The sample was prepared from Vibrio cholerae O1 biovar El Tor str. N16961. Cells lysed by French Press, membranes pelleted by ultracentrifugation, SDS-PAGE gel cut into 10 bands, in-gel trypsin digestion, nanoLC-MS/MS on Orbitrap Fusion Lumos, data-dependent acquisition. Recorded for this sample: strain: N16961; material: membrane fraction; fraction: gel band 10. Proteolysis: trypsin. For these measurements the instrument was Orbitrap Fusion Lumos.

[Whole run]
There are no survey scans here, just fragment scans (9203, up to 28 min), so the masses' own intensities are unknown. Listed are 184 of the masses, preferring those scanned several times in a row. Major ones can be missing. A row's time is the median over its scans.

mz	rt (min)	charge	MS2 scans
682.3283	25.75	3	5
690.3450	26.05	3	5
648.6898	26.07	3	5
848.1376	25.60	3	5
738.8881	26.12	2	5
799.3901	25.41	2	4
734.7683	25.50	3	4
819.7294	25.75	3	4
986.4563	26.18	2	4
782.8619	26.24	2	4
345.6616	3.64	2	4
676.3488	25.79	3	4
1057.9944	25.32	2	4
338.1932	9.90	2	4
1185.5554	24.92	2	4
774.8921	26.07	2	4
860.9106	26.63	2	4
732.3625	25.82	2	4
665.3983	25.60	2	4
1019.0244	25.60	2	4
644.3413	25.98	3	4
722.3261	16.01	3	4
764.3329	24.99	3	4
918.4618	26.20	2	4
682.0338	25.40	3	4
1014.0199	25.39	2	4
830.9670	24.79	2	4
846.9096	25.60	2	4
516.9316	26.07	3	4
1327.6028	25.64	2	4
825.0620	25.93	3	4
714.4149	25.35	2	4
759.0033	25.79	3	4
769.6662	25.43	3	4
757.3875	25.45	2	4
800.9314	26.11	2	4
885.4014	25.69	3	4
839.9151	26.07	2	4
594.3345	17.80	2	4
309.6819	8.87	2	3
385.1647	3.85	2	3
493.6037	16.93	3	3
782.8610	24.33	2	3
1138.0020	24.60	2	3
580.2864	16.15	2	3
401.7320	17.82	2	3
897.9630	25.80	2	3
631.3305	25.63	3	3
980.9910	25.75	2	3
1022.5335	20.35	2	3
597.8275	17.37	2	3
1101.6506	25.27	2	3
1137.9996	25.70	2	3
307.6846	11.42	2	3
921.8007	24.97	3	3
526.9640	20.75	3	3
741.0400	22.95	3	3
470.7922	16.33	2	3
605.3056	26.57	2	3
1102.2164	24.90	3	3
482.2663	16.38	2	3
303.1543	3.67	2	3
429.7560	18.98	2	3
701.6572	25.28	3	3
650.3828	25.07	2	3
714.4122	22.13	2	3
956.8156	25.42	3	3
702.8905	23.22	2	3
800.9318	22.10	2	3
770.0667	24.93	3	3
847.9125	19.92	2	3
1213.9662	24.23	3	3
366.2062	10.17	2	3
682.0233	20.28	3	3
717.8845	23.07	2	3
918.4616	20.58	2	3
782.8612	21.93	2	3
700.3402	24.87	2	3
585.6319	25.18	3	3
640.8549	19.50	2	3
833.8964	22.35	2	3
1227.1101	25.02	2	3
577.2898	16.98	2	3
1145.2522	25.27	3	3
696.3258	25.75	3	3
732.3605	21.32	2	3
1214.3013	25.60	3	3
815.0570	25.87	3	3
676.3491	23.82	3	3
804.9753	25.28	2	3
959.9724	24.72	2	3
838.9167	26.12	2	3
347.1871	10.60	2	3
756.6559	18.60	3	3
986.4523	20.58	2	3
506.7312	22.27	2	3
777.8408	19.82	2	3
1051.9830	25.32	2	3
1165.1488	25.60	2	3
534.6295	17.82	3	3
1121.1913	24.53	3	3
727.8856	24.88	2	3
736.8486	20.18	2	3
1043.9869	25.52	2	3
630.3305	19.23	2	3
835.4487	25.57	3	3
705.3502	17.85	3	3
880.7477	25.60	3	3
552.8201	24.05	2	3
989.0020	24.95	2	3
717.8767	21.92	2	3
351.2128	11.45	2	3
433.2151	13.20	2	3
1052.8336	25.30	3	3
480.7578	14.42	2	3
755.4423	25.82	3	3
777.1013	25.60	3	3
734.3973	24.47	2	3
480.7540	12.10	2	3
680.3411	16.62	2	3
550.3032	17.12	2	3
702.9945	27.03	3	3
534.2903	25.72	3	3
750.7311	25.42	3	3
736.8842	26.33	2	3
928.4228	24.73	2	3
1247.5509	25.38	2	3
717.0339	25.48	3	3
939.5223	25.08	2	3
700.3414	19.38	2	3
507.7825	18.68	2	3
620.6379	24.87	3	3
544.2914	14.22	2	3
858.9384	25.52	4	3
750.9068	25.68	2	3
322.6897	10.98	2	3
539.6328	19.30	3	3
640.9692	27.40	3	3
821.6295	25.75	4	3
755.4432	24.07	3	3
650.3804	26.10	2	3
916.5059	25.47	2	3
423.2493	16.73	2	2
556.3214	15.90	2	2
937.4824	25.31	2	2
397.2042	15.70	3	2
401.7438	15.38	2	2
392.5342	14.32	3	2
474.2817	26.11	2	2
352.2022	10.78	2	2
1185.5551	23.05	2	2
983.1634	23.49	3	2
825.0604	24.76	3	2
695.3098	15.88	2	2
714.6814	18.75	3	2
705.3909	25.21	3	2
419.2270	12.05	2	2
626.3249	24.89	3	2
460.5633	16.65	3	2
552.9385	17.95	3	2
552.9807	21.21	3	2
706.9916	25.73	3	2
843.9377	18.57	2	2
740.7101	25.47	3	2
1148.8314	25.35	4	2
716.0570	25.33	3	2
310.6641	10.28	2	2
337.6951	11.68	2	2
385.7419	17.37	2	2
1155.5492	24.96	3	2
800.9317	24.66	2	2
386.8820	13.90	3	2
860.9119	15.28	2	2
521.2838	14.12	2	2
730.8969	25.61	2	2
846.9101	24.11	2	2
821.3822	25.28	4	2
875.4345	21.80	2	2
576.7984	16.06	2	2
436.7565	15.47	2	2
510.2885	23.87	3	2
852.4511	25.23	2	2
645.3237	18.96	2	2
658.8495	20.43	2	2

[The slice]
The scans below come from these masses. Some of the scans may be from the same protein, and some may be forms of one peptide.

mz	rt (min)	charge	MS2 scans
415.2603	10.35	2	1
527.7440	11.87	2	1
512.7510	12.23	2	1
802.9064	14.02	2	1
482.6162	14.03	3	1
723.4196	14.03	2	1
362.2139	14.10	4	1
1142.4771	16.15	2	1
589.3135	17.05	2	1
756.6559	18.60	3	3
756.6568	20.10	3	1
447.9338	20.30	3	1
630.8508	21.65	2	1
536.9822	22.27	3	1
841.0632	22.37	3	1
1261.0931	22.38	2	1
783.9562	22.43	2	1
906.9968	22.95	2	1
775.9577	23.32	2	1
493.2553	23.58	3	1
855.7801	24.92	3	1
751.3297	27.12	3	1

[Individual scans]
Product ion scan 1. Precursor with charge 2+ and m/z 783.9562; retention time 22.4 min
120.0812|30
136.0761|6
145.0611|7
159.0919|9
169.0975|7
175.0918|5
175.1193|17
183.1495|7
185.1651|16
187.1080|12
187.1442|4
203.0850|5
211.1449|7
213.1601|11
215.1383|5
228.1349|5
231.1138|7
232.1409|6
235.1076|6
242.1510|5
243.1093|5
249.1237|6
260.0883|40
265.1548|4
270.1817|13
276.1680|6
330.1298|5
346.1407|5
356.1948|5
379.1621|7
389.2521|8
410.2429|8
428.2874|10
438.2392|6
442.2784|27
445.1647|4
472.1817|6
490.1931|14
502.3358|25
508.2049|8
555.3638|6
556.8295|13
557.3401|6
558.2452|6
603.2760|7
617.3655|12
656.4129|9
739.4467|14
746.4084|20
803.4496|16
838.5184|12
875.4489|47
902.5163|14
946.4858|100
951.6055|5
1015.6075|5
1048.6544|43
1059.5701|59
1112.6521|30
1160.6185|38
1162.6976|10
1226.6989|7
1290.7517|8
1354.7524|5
Matched peaks:
175.1193	y1
185.1651	a2
213.1601	b2
232.1409	y2
242.1510	int. LGA
243.1093	int. GAN
270.1817	b3
356.1948	int. LGAN
438.2392	b5-NH3
442.2784	y4
555.3638	y5
556.8295	y10^2
656.4129	y6
739.4467	y7-CH4SO
803.4496	y7
838.5184	y8-CH4SO
902.5163	y8
951.6055	y9-CH4SO
1015.6075	y9
1048.6544	y10-CH4SO
1112.6521	y10
1162.6976	y11-CH4SO
1226.6989	y11
1290.7517	y13-CH4SO
1354.7524	y13
Putative IDs: {"VLGANPLVM[Oxidation]TLPIGR": 0.99}
Source protein: Elongation factor G 2 (fusA2, Q9KPM5)

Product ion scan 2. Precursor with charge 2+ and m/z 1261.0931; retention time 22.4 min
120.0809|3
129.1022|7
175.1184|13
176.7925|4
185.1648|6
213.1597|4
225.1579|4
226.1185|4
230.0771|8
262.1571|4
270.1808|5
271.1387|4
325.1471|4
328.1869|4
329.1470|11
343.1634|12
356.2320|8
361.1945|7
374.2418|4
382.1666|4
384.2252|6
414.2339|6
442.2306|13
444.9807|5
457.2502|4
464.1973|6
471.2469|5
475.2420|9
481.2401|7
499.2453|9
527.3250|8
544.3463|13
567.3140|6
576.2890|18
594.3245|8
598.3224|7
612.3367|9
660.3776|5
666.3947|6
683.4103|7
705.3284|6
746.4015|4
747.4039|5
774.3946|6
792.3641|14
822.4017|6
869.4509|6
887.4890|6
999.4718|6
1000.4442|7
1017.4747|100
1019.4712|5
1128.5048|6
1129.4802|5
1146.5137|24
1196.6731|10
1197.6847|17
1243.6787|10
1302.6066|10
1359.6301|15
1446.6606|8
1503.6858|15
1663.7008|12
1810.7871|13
Matched peaks:
120.0809	Imm-F
175.1184	y1
185.1648	a2
213.1597	b2
226.1185	int. PQ
230.0771	int. DGG
270.1808	int. IGV
328.1869	b3
343.1634	int. LDGG
361.1945	y2
414.2339	a5
442.2306	b5
464.1973	int. GVFC[Carbamidomethyl]
475.2420	y3
576.2890	y4
594.3245	b7-H2O
612.3367	b7
705.3284	y5
792.3641	y6
999.4718	y8-H2O
1000.4442	y8-NH3
1017.4747	y8
1128.5048	y9-H2O
1129.4802	y9-NH3
1146.5137	y9
1302.6066	y11
1359.6301	y12
1446.6606	y13
1503.6858	y14
1663.7008	y15
1810.7871	y16
Putative IDs: {"VLDGGIGVFC[Carbamidomethyl]GSGGVEPQSETNWR": 0.98}
Source protein: Elongation factor G 2 (fusA2, Q9KPM5)

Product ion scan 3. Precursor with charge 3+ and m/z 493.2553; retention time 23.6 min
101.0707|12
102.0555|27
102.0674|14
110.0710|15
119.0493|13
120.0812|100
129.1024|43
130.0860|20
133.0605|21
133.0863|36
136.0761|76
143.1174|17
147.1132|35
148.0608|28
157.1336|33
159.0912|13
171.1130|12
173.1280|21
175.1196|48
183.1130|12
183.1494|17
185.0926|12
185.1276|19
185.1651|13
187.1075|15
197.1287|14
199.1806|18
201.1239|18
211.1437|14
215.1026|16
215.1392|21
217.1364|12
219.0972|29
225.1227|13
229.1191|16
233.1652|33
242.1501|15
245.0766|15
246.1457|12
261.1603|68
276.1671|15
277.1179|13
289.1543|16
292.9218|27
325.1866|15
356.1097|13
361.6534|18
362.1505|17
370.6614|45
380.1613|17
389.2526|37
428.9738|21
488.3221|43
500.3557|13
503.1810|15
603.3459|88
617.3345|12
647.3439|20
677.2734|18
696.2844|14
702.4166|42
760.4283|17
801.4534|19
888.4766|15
Matched peaks:
102.0555	a1
120.0812	Imm-F
175.1196	y1
245.0766	b2
276.1671	y2
356.1097	b3-H2O
389.2526	y3
488.3221	y4
503.1810	b4-H2O
603.3459	y5
677.2734	b6
702.4166	y6
Putative IDs: {"EDEFVGVVDVLTR": 0.99}
Source protein: Elongation factor G 2 (fusA2, Q9KPM5)

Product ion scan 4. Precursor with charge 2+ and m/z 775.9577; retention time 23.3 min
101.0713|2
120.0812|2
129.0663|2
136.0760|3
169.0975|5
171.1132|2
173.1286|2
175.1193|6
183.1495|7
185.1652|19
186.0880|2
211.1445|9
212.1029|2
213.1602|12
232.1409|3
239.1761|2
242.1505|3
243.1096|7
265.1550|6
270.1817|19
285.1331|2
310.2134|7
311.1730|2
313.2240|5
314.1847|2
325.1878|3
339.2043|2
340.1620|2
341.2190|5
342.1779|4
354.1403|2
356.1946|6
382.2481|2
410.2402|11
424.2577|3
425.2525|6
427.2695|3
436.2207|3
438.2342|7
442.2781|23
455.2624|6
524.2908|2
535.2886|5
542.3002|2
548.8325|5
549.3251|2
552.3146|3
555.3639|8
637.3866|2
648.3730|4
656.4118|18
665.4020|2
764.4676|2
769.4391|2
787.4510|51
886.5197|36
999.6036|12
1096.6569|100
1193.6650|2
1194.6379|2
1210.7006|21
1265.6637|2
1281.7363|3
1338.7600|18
Relative to scan 1, the neutral mass is about 16.00 Da lighter. The peaks in common include scan 1's b2, b3, y1, y2, y4, y5 and y6. Shifted by that mass, divided by the ion's charge: that scan's y7 to 787.4510, y8 to 886.5197, y9 to 999.6036, y10 to 1096.6569, y10^2 to 548.8325.
Matched peaks:
101.0713	int. GA-CO
129.0663	int. GA
171.1132	int. LG
175.1193	y1
183.1495	int. PL-CO
185.1652	a2
186.0880	int. AN
211.1445	int. PL
212.1029	int. NP
213.1602	b2
232.1409	y2
242.1505	int. LGA
243.1096	int. GAN
270.1817	b3
310.2134	int. PLV
313.2240	a4
325.1878	int. NPL
340.1620	int. GANP
341.2190	b4
356.1946	int. LGAN
424.2577	int. NPLV
425.2525	y4-NH3
427.2695	a5
438.2342	b5-NH3
442.2781	y4
455.2624	b5
535.2886	b6-NH3
542.3002	int. PLVMT
548.8325	y10^2
552.3146	b6
555.3639	y5
648.3730	b7-NH3
656.4118	y6
665.4020	b7
764.4676	b8
769.4391	y7-H2O
787.4510	y7
886.5197	y8
999.6036	y9
1096.6569	y10
1193.6650	y11-NH3
1210.7006	y11
1281.7363	y12
1338.7600	y13
Putative IDs: {"VLGANPLVMTLPIGR": 0.99}
Source protein: Elongation factor G 2 (fusA2, Q9KPM5)

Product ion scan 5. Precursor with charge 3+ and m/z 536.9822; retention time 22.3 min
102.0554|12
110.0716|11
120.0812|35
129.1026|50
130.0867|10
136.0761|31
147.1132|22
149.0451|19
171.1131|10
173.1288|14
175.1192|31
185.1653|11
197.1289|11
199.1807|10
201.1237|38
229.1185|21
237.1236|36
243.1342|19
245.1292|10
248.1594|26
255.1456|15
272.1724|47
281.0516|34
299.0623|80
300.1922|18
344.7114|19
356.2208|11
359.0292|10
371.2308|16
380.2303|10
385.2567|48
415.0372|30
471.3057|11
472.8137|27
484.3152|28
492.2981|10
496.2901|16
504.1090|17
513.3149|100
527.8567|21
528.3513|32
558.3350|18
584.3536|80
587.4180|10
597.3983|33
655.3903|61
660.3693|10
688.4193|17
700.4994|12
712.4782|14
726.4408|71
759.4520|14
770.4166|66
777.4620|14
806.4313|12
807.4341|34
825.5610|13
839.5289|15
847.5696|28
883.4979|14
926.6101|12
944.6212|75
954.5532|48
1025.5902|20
Matched peaks:
102.0554	Imm-E
175.1192	y1
201.1237	int. LD-CO
229.1185	int. LD
243.1342	int. LE
255.1456	y2-NH3
272.1724	y2
356.2208	int. LEI
371.2308	b3
385.2567	y3
484.3152	b4
496.2901	y4-NH3
513.3149	y4
584.3536	y5
597.3983	b5
655.3903	y6
726.4408	b6
770.4166	y7
839.5289	b7
883.4979	y8
954.5532	b8
1025.5902	b9
Putative IDs: {"KLEILELDAAQLPR": 0.99}
Source protein: Probable D-methionine-binding lipoprotein MetQ (metQ, Q9KTJ7)
Probably mixed in: KPFLLILTK, 2+, precursor 536.86. Ions: y1 147.1132, y2 248.1594, y5 587.4180, y6 700.4994, b6 712.4782, b7 825.5610, y7 847.5696, b8 926.6101, y8 944.6212

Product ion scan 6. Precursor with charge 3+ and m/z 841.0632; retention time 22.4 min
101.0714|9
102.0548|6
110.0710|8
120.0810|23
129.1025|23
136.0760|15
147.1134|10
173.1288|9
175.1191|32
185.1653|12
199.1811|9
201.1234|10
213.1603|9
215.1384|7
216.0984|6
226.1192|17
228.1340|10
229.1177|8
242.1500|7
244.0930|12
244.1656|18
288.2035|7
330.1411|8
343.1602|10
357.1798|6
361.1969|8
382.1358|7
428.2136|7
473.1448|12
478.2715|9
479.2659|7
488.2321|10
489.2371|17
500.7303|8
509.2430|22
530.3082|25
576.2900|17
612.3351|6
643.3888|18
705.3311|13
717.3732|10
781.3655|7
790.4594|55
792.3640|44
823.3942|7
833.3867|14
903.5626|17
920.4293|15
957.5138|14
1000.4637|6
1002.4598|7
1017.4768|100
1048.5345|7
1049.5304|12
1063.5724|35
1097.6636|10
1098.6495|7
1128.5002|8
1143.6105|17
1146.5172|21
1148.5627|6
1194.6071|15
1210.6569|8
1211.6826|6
Same neutral mass as scan 2, at another charge and at about the same time. Recurring here: that scan's b7, y1, y2, y4, y5, y6, y8 and y9.
Matched peaks:
101.0714	Imm-Q
102.0548	Imm-E
120.0810	Imm-F
175.1191	y1
185.1653	a2
213.1603	b2
228.1340	int. GGI
343.1602	int. LDGG
361.1969	y2
500.7303	y8-NH3^2
509.2430	y8^2
576.2900	y4
612.3351	b7
705.3311	y5
792.3640	y6
920.4293	y7
1017.4768	y8
1128.5002	y9-H2O
1146.5172	y9
Putative IDs: {"VLDGGIGVFC[Carbamidomethyl]GSGGVEPQSETNWR": 0.90}
Source protein: Elongation factor G 2 (fusA2, Q9KPM5)

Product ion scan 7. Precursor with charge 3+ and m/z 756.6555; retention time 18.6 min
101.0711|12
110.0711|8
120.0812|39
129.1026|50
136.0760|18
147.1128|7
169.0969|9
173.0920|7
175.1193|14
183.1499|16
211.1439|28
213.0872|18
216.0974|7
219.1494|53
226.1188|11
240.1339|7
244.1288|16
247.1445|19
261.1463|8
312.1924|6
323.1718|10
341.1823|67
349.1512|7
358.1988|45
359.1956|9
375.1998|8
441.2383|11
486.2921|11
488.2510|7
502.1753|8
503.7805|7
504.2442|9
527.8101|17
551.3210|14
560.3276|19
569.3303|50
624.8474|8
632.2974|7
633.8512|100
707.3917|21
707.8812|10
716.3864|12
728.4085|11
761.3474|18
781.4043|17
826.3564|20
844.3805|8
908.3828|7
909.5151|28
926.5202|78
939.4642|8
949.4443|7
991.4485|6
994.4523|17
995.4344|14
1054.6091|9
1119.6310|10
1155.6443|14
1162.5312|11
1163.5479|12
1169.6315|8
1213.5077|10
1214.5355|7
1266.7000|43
Matched peaks:
101.0711	Imm-Q
110.0711	Imm-H
120.0812	Imm-F
175.1193	y1
375.1998	y3
504.2442	y4
632.2974	y5
761.3474	y6
844.3805	y7-CH4SO
908.3828	y7
949.4443	b10-H2O
991.4485	y8-CH4SO
1213.5077	b12
Putative IDs: {"LGEVHDGASTMDFM[Oxidation]EQEAER": 0.90}
Source protein: Elongation factor G 2 (fusA2, Q9KPM5)

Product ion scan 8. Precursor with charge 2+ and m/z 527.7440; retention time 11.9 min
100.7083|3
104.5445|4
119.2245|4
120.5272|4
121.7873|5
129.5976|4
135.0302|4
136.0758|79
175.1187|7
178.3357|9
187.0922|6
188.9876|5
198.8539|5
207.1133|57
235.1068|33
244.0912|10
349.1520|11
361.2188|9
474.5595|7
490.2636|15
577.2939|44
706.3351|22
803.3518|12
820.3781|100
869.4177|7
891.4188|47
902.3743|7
Matched peaks:
136.0758	Imm-Y
175.1187	y1
207.1133	a2
235.1068	b2
244.0912	int. NE
349.1520	b3
361.2188	y3
490.2636	y4
577.2939	y5
706.3351	y6
803.3518	y7-NH3
820.3781	y7
891.4188	y8
Putative IDs: {"YANESEVSR": 0.99}
Source protein: Elongation factor G 2 (fusA2, Q9KPM5)

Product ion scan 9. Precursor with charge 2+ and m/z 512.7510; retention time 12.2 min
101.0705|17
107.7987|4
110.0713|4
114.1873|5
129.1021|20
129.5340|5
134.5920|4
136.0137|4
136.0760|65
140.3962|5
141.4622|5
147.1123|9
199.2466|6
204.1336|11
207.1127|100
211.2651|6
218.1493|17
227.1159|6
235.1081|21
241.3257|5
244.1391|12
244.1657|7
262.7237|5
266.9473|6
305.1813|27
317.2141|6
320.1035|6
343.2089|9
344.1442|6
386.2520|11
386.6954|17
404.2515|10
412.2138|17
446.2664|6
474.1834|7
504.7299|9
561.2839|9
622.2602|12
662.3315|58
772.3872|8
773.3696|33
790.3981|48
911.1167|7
Matched peaks:
101.0705	Imm-Q
129.1021	y1-H2O
136.0760	Imm-Y
147.1123	y1
207.1127	a2
218.1493	y2
235.1081	b2
317.2141	y3
344.1442	int. DEV
386.6954	y7-H2O^2
446.2664	y4
474.1834	int. QTDE
561.2839	y5
662.3315	y6
772.3872	y7-H2O
773.3696	y7-NH3
790.3981	y7
Putative IDs: {"AYQTDEVAK": 0.99}
Source protein: Probable D-methionine-binding lipoprotein MetQ (metQ, Q9KTJ7)

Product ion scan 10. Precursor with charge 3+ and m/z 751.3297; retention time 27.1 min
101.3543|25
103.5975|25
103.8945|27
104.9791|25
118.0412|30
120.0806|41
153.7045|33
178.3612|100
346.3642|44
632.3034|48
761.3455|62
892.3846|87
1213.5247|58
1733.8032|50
Compared with scan 7, this peptide measures about 15.98 Da lighter. Recurring here: scan 7's b12, y5 and y6. Shifted by that mass: scan 7's y7 to 892.3846.
Matched peaks:
120.0806	Imm-F
632.3034	y5
761.3455	y6
892.3846	y7
1213.5247	b12
Putative IDs: {"LGEVHDGASTMDFMEQEAER": 0.60, "something unlisted": 0.40}
Source protein: Elongation factor G 2 (fusA2, Q9KPM5), if the peptide is right

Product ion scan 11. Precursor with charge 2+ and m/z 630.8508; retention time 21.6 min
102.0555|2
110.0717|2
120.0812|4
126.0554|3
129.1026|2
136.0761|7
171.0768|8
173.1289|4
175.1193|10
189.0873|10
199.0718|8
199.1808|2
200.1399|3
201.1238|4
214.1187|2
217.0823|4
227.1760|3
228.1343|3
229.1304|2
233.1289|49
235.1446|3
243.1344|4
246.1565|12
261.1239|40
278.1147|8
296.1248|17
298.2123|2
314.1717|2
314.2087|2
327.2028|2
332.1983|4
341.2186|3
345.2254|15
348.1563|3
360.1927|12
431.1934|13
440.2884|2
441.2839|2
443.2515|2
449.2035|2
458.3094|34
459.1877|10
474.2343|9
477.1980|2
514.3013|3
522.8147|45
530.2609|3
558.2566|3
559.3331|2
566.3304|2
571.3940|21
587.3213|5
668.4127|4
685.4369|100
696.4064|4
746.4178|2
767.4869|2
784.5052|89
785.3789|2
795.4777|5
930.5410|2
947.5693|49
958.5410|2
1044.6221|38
Matched peaks:
102.0555	a1
136.0761	Imm-Y
175.1193	y1
189.0873	a2
199.0718	b2-H2O
199.1808	int. IL-CO
200.1399	int. NI-CO
214.1187	int. VN
217.0823	b2
227.1760	int. IL
228.1343	int. NI
229.1304	y2-NH3
233.1289	int. PY-CO
246.1565	y2
261.1239	int. PY
296.1248	b3-H2O
327.2028	int. VNI
341.2186	int. NIL
345.2254	y3
348.1563	int. SPY
360.1927	int. PYV
440.2884	int. VNIL
441.2839	y4-NH3
449.2035	a4
458.3094	y4
459.1877	b4-H2O
474.2343	int. PYVN
477.1980	b4
514.3013	y9-NH3^2
522.8147	y9^2
558.2566	b5-H2O
566.3304	y10^2
571.3940	y5
587.3213	int. PYVNI
668.4127	y6-NH3
685.4369	y6
784.5052	y7
785.3789	b7-H2O
930.5410	y8-NH3
947.5693	y8
1044.6221	y9
Putative IDs: {"ESPYVNILVAR": 0.99}
Source protein: Probable D-methionine-binding lipoprotein MetQ (metQ, Q9KTJ7)

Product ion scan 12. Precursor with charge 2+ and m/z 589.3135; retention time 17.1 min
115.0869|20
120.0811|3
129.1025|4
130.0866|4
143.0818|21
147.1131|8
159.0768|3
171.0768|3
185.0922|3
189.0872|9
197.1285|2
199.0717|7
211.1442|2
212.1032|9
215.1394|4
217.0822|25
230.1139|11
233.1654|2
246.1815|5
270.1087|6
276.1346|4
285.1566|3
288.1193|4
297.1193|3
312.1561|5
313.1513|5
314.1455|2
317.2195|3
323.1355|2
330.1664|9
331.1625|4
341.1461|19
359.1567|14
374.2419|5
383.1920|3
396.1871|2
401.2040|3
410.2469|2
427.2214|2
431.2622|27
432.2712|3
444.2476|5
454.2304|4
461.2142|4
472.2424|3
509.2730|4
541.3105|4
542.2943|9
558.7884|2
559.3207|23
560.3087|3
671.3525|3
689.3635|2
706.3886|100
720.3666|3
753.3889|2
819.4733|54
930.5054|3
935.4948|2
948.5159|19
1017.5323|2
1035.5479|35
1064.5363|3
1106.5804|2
Matched peaks:
115.0869	a2
120.0811	Imm-F
129.1025	y1-H2O
130.0866	y1-NH3
143.0818	b2
147.1131	y1
159.0768	int. AS
189.0872	int. SE-CO
199.0717	int. SE-H2O
212.1032	b3-H2O
217.0822	int. SE
230.1139	b3
246.1815	y2
270.1087	int. ASE-H2O
276.1346	int. FQ
285.1566	int. GGAV
288.1193	int. ASE
312.1561	int. SEI-H2O
314.1455	int. QGGA
317.2195	y3
330.1664	int. SEI
331.1625	a4
341.1461	b4-H2O
359.1567	b4
374.2419	y4
401.2040	int. ASEI
431.2622	y5
444.2476	a5
454.2304	b5-H2O
472.2424	b5
509.2730	y10-H2O^2
542.2943	y6-NH3
559.3207	y6
689.3635	y7-NH3
706.3886	y7
819.4733	y8
930.5054	y9-H2O
948.5159	y9
1017.5323	y10-H2O
1035.5479	y10
1106.5804	y11
Putative IDs: {"AASEIFQGGAVK": 0.99}
Source protein: Probable D-methionine-binding lipoprotein MetQ (metQ, Q9KTJ7)

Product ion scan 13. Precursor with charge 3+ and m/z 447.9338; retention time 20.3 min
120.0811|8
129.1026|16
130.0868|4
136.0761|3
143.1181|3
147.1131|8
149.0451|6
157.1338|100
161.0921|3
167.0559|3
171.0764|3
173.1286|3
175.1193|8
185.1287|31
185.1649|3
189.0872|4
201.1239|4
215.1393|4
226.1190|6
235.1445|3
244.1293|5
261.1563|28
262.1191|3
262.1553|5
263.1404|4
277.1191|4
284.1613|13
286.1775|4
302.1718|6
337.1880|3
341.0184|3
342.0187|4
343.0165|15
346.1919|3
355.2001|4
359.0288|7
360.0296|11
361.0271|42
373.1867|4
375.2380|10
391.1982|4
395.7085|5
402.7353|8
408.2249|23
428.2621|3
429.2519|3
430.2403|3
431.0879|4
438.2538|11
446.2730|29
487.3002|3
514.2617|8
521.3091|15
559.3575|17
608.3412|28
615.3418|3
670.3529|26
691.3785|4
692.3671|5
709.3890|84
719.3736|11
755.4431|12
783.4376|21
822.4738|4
Matched peaks:
175.1193	y1
375.2380	y3
428.2621	y4-H2O
446.2730	y4
514.2617	b4
559.3575	y5
670.3529	b6
755.4431	a7
783.4376	b7
Putative IDs: {"LREDVGLLATVR": 0.99}
Source protein: Probable D-methionine-binding lipoprotein MetQ (metQ, Q9KTJ7)
Probably mixed in: ALTSLFNK, 2+, precursor 447.26. Ions: y1 147.1131, b2 185.1287, y2 261.1563, b3 286.1775, y3 408.2249, y4 521.3091, y5 608.3412, y6 709.3890, y7 822.4738

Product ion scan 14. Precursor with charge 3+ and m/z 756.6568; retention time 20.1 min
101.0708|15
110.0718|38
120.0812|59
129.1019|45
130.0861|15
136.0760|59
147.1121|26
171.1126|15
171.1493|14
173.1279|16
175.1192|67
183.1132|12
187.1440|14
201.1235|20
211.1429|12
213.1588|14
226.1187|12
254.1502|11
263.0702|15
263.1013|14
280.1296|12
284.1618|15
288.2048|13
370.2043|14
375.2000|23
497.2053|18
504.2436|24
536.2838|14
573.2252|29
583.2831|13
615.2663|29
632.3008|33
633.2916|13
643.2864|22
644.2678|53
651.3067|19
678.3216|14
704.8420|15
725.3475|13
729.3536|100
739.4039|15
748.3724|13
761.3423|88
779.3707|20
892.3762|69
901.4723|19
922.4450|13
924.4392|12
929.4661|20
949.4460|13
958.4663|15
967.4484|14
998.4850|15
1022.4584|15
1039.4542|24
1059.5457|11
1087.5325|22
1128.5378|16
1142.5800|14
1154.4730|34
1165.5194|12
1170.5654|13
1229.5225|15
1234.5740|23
The same precursor as scan 7. A modification may sit on another residue here, which would move the fragments between the two sites. Shared peaks include that scan's y1, y3, y4, y5 and y6.
Matched peaks:
101.0708	Imm-Q
110.0718	Imm-H
120.0812	Imm-F
171.1126	b2
175.1192	y1
263.0702	int. M[Oxidation]D
263.1013	int. DF
375.2000	y3
504.2436	y4
536.2838	b5
615.2663	b12^2
632.3008	y5
651.3067	b6
761.3423	y6
779.3707	b8
892.3762	y7
949.4460	b10-H2O
967.4484	b10
1039.4542	y8
1154.4730	y9
1165.5194	b12-CH4SO
1229.5225	b12
Putative IDs: {"LGEVHDGASTM[Oxidation]DFMEQEAER": 0.99}
Source protein: Elongation factor G 2 (fusA2, Q9KPM5)

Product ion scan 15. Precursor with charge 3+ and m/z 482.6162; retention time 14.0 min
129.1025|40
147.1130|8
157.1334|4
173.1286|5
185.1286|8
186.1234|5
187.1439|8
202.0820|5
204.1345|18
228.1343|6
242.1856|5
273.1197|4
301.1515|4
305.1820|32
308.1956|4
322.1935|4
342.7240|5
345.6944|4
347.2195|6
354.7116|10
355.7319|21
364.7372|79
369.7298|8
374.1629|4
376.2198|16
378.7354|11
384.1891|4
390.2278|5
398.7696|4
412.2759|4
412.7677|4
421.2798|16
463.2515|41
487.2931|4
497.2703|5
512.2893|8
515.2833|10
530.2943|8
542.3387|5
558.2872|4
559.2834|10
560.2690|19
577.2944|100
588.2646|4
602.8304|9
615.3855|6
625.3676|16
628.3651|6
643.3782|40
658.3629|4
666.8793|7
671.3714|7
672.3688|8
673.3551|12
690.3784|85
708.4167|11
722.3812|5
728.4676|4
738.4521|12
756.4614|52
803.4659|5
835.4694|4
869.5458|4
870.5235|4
Matched peaks:
129.1025	y1-H2O
147.1130	y1
186.1234	y2-H2O
202.0820	int. NS
204.1345	y2
228.1343	int. LN
242.1856	b2
273.1197	int. NSA
301.1515	int. KGD
305.1820	y3
322.1935	b6^2
345.6944	y7^2
369.7298	b7-H2O^2
376.2198	y4
378.7354	b7^2
463.2515	y5
559.2834	y6-H2O
560.2690	y6-NH3
577.2944	y6
602.8304	y12^2
615.3855	a6
625.3676	b6-H2O
643.3782	b6
658.3629	y13-NH3^2
666.8793	y13^2
672.3688	y7-H2O
673.3551	y7-NH3
690.3784	y7
728.4676	a7
738.4521	b7-H2O
756.4614	b7
803.4659	y8
869.5458	b8
Putative IDs: {"IKKGDTILNSATGK": 0.99}
Source protein: Elongation factor G 2 (fusA2, Q9KPM5)

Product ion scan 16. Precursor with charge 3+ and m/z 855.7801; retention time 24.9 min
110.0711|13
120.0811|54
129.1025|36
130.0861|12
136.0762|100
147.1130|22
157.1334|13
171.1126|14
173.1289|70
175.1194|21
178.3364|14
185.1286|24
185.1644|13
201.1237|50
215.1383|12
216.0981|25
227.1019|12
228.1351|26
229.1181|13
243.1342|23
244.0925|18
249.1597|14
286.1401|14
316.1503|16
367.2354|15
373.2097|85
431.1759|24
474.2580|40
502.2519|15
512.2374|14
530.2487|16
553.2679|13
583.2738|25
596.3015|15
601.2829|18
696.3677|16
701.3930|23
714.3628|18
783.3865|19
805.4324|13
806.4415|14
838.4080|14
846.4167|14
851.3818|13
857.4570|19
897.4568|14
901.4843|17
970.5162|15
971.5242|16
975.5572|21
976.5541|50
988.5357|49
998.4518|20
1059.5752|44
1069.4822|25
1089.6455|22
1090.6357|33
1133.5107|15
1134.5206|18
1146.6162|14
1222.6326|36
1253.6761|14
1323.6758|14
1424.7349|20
Matched peaks:
129.1025	y1-H2O
130.0861	y1-NH3
136.0762	Imm-Y
147.1130	y1
157.1334	int. AL-CO
171.1126	int. VA
173.1289	a2
185.1286	int. AL
201.1237	b2
215.1383	int. LT
216.0981	int. NT
227.1019	int. PE
228.1351	int. IN
229.1181	y4-NH3^2
286.1401	int. DVA
316.1503	b3
373.2097	y3
431.1759	b4
474.2580	y4
502.2519	a5
512.2374	b5-H2O
530.2487	b5
583.2738	b6-H2O
601.2829	b6
696.3677	b7-H2O
701.3930	y6
714.3628	b7
783.3865	b8-H2O
901.4843	y8
970.5162	y9-H2O
971.5242	y9-H2O M+1
988.5357	y9
1059.5752	y10
1222.6326	y11
1323.6758	y12
1424.7349	y13
Putative IDs: {"SLDDVALSIINTTYASSINLTPEK": 0.99}
Source protein: Probable D-methionine-binding lipoprotein MetQ (metQ, Q9KTJ7)

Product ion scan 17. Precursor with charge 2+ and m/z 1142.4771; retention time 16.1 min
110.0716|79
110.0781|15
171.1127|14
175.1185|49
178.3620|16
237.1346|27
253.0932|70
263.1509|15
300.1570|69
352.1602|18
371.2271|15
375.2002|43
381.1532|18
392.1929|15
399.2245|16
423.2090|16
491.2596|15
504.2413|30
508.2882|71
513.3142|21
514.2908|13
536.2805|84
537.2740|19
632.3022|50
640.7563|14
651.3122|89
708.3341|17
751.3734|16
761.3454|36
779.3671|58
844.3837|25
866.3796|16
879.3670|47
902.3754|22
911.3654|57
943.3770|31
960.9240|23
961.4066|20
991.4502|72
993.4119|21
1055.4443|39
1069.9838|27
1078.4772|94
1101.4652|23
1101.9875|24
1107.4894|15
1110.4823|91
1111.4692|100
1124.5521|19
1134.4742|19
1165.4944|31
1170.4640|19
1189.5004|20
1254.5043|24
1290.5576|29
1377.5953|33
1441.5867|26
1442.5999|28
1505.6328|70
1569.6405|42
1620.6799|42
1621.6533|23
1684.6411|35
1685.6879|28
Relative to scan 14, this peptide measures about 15.99 Da heavier. The peaks in common include scan 14's b5, b6, b8, y1, y3, y4, y5 and y6. Shifted by that mass: that scan's y8 to 1055.4443, y9 to 1170.4640.
Matched peaks:
110.0716	Imm-H
171.1127	b2
175.1185	y1
300.1570	b3
352.1602	int. VHD
371.2271	a4
375.2002	y3
381.1532	int. HDGA
399.2245	b4
504.2413	y4
508.2882	a5
536.2805	b5
632.3022	y5
651.3122	b6
708.3341	b7
751.3734	a8
761.3454	y6
779.3671	b8
844.3837	y7-CH4SO
943.3770	y16^2
991.4502	y8-CH4SO
1055.4443	y8
1110.4823	parent-CH4SO^2
1170.4640	y9
1441.5867	y12-CH4SO
1442.5999	y12-CH4SO M+1
Putative IDs: {"LGEVHDGASTM[Oxidation]DFM[Oxidation]EQEAER": 0.99}
Source protein: Elongation factor G 2 (fusA2, Q9KPM5)

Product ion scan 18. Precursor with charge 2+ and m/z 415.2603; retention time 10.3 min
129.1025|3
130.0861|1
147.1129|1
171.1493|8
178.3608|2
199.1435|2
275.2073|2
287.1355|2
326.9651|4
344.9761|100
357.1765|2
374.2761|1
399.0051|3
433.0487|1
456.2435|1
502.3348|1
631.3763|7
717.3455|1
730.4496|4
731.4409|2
Matched peaks:
129.1025	y1-H2O
130.0861	y1-NH3
147.1129	y1
171.1493	a2
199.1435	b2
275.2073	y2
374.2761	y3
456.2435	b4
502.3348	y4
631.3763	y5
730.4496	y6
Putative IDs: {"VVEQVKK": 0.99}
Source protein: Elongation factor G 2 (fusA2, Q9KPM5)

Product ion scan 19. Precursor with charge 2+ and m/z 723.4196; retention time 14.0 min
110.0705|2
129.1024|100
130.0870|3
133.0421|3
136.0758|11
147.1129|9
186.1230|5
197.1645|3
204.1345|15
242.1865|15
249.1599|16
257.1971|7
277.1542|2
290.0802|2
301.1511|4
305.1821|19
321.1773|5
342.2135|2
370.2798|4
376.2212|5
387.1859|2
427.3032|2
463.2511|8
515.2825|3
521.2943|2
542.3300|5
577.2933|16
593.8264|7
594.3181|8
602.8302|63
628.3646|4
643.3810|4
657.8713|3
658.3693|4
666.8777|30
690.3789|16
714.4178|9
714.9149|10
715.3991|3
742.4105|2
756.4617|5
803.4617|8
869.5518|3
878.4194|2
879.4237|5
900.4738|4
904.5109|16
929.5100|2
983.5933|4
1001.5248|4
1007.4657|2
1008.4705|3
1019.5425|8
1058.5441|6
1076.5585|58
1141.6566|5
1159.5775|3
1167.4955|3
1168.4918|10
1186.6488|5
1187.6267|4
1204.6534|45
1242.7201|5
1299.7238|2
The same neutral mass as scan 15, in a different charge state and at about the same time. The peaks in common include scan 15's y3, y4, y5, y6, y7, y8, y12^2 and y13^2.
Matched peaks:
129.1024	y1-H2O
130.0870	y1-NH3
147.1129	y1
186.1230	y2-H2O
204.1345	y2
242.1865	b2
257.1971	int. KK
301.1511	int. KGD
305.1821	y3
370.2798	b3
376.2212	y4
387.1859	int. GDTI
427.3032	b4
463.2511	y5
542.3300	b5
577.2933	y6
593.8264	y12-H2O^2
594.3181	y12-NH3^2
602.8302	y12^2
643.3810	b6
657.8713	y13-H2O^2
658.3693	y13-NH3^2
666.8777	y13^2
690.3789	y7
714.4178	parent-H2O^2
714.9149	parent-H2O^2 M+1
756.4617	b7
803.4617	y8
869.5518	b8
904.5109	y9
983.5933	b9
1001.5248	y10-H2O
1019.5425	y10
1058.5441	y11-H2O
1076.5585	y11
1141.6566	b11
1186.6488	y12-H2O
1187.6267	y12-NH3
1204.6534	y12
1299.7238	b13
Putative IDs: {"IKKGDTILNSATGK": 0.99}
Source protein: Elongation factor G 2 (fusA2, Q9KPM5)

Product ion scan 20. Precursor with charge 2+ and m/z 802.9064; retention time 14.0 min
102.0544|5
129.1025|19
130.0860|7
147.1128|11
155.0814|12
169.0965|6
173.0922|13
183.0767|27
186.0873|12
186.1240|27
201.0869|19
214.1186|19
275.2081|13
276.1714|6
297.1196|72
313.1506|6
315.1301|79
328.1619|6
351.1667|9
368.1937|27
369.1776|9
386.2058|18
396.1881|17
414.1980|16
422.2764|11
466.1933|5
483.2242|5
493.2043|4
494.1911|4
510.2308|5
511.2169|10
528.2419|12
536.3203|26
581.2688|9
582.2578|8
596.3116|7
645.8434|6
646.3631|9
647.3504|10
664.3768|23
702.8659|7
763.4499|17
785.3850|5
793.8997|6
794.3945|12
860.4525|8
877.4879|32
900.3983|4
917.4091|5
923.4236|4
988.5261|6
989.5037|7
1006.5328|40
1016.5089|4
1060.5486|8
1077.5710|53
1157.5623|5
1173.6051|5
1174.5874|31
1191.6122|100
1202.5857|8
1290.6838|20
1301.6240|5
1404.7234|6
Matched peaks:
102.0544	a1
129.1025	y1-H2O
130.0860	y1-NH3
147.1128	y1
173.0922	a2
183.0767	b2-H2O
186.0873	int. AN
186.1240	int. NV-CO
201.0869	b2
214.1186	int. NV
275.2081	y2
276.1714	int. FK
297.1196	b3-H2O
315.1301	b3
328.1619	int. NVN
386.2058	a4
396.1881	b4-H2O
414.1980	b4
422.2764	y3
510.2308	b5-H2O
511.2169	b5-NH3
528.2419	b5
536.3203	y4
581.2688	b6-H2O
582.2578	b6-NH3
596.3116	y10^2
645.8434	y11^2
647.3504	y5-NH3
664.3768	y5
702.8659	y12^2
763.4499	y6
793.8997	parent-H2O^2
794.3945	parent-NH3^2
877.4879	y7
923.4236	b9-H2O
988.5261	y8-H2O
989.5037	y8-NH3
1006.5328	y8
1060.5486	y9-NH3
1077.5710	y9
1173.6051	y10-H2O
1174.5874	y10-NH3
1191.6122	y10
1290.6838	y11
1404.7234	y12
Putative IDs: {"EANVNAENVQNFKK": 0.99}
Source protein: Probable D-methionine-binding lipoprotein MetQ (metQ, Q9KTJ7)

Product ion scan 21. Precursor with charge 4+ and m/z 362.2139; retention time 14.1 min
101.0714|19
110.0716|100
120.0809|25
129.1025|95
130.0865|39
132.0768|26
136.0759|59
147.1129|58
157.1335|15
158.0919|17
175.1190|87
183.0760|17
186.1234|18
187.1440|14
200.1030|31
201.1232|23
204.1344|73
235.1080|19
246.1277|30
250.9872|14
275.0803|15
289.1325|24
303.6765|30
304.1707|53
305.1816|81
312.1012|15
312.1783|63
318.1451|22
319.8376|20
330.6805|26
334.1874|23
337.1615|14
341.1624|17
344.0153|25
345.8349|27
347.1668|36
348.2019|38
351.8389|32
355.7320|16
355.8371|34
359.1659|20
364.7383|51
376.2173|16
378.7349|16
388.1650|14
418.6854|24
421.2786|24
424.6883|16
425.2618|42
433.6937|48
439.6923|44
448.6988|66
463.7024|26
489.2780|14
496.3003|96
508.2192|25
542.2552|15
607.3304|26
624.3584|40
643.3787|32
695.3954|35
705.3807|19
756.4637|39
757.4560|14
The same neutral mass as scan 15, at another charge and at about the same time. The peaks in common include that scan's b6, b7, b7^2, y1, y2, y3 and y4.
Matched peaks:
129.1025	y1-H2O
130.0865	y1-NH3
147.1129	y1
186.1234	y2-H2O
204.1344	y2
305.1816	y3
376.2173	y4
378.7349	b7^2
643.3787	b6
756.4637	b7
Putative IDs: {"IKKGDTILNSATGK": 0.90}
Source protein: Elongation factor G 2 (fusA2, Q9KPM5)
Probably mixed in: NC[Carbamidomethyl]LAQAIHR, 3+, precursor 361.52. Ions: y1 175.1190, b2 275.0803, y2 312.1783, b3 388.1650, y3 425.2618, y4 496.3003, y5 624.3584, y6 695.3954

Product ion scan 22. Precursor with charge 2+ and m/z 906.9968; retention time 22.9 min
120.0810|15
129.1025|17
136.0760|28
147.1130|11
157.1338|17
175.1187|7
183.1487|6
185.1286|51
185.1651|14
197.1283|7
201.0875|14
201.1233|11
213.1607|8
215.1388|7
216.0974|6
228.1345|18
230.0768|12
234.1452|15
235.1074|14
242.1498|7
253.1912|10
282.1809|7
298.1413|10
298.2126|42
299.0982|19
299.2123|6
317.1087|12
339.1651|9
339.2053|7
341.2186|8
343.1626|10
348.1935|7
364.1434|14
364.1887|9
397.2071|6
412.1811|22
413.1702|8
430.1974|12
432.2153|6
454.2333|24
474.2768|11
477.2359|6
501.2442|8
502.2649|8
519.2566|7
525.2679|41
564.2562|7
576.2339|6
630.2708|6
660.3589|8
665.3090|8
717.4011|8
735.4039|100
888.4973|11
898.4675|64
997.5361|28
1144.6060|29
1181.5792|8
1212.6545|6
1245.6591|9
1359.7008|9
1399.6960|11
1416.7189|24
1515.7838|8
Matched peaks:
120.0810	Imm-F
129.1025	y1-H2O
136.0760	Imm-Y
147.1130	y1
157.1338	a2
185.1286	b2
185.1651	int. IV-CO
213.1607	int. IV
216.0974	int. NT
234.1452	y2
242.1498	int. IAG
282.1809	int. PIA
298.2126	b3
339.2053	int. PIAG
341.2186	int. AIVG
348.1935	int. TFV
397.2071	y3
454.2333	y4
502.2649	int. PIAGY
525.2679	y5
717.4011	y7-H2O
735.4039	y7
898.4675	y8
997.5361	y9
1144.6060	y10
1245.6591	y11
1359.7008	y12
1399.6960	y13-NH3
1416.7189	y13
1515.7838	y14
Putative IDs: {"LAIVGNTFVYPIAGYSK": 0.99}
Source protein: Probable D-methionine-binding lipoprotein MetQ (metQ, Q9KTJ7)

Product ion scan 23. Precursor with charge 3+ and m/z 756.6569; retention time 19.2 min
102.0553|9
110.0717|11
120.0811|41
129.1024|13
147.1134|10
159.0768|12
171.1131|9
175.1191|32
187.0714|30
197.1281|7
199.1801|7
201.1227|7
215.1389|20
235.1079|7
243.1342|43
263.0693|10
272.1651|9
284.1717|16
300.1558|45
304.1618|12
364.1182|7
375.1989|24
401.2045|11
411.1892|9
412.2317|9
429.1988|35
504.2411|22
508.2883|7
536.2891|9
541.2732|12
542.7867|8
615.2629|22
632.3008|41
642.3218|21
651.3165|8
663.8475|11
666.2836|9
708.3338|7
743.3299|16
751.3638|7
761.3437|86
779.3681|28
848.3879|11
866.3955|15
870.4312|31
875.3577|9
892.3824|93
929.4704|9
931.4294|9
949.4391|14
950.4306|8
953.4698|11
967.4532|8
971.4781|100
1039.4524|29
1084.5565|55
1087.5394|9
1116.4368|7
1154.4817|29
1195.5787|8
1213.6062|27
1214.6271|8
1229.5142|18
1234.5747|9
The same precursor as scan 14. Recurring here: scan 14's y1, y3, y4, y5, y6, y7, y8 and y9.
Matched peaks:
102.0553	Imm-E
110.0717	Imm-H
120.0811	Imm-F
159.0768	int. AS
171.1131	b2
175.1191	y1
263.0693	int. M[Oxidation]D
300.1558	b3
304.1618	y2
364.1182	int. TM[Oxidation]D
375.1989	y3
504.2411	y4
508.2883	a5
536.2891	b5
615.2629	b12^2
632.3008	y5
651.3165	b6
708.3338	b7
743.3299	y6-H2O
761.3437	y6
779.3681	b8
848.3879	b9-H2O
866.3955	b9
875.3577	y7-NH3
892.3824	y7
949.4391	b10-H2O
967.4532	b10
1039.4524	y8
1154.4817	y9
1229.5142	b12
Putative IDs: {"LGEVHDGASTM[Oxidation]DFMEQEAER": 0.99}
Source protein: Elongation factor G 2 (fusA2, Q9KPM5)
Probably mixed in: GELEITDLTEQHK, 2+, precursor 756.88. Ions: y1 147.1134, b2 187.0714, y2 284.1717, y3 412.2317, b4 429.1988, y4 541.2732, y5 642.3218, y7 870.4312, y8 971.4781, y10 1213.6062

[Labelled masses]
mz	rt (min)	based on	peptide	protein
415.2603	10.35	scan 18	VVEQVKK	fusA2
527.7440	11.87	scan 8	YANESEVSR	fusA2
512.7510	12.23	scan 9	AYQTDEVAK	metQ
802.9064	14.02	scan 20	EANVNAENVQNFKK	metQ
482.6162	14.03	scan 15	IKKGDTILNSATGK	fusA2
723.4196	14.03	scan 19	IKKGDTILNSATGK	fusA2
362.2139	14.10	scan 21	IKKGDTILNSATGK	fusA2
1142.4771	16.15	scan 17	LGEVHDGASTM[Oxidation]DFM[Oxidation]EQEAER	fusA2
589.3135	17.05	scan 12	AASEIFQGGAVK	metQ
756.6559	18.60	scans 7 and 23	LGEVHDGASTM[Oxidation]DFMEQEAER	fusA2
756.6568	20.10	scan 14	LGEVHDGASTM[Oxidation]DFMEQEAER	fusA2
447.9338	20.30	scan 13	LREDVGLLATVR	metQ
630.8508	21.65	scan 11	ESPYVNILVAR	metQ
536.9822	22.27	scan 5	KLEILELDAAQLPR	metQ
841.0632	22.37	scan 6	VLDGGIGVFC[Carbamidomethyl]GSGGVEPQSETNWR	fusA2
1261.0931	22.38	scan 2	VLDGGIGVFC[Carbamidomethyl]GSGGVEPQSETNWR	fusA2
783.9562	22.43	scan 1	VLGANPLVM[Oxidation]TLPIGR	fusA2
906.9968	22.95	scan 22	LAIVGNTFVYPIAGYSK	metQ
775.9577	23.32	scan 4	VLGANPLVMTLPIGR	fusA2
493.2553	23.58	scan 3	EDEFVGVVDVLTR	fusA2
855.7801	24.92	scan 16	SLDDVALSIINTTYASSINLTPEK	metQ
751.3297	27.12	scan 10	LGEVHDGASTMDFMEQEAER (uncertain)	fusA2, if the peptide is right

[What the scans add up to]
- Scans 1, 2, 3, 4, 6, 7, 8, 14, 15, 17, 18, 19, 21 and 23: 7 peptides of Elongation factor G 2 (fusA2, Q9KPM5). These scans cover residues 37-56, 95-127, 144-178 and 333-346 of its 695 residues. Scan 10 may belong here too.
- Scans 5, 9, 11, 12, 13, 16, 20 and 22: 8 peptides of Probable D-methionine-binding lipoprotein MetQ (metQ, Q9KTJ7). These scans cover residues 103-119, 157-168, 176-213 and 222-267 of its 269 residues.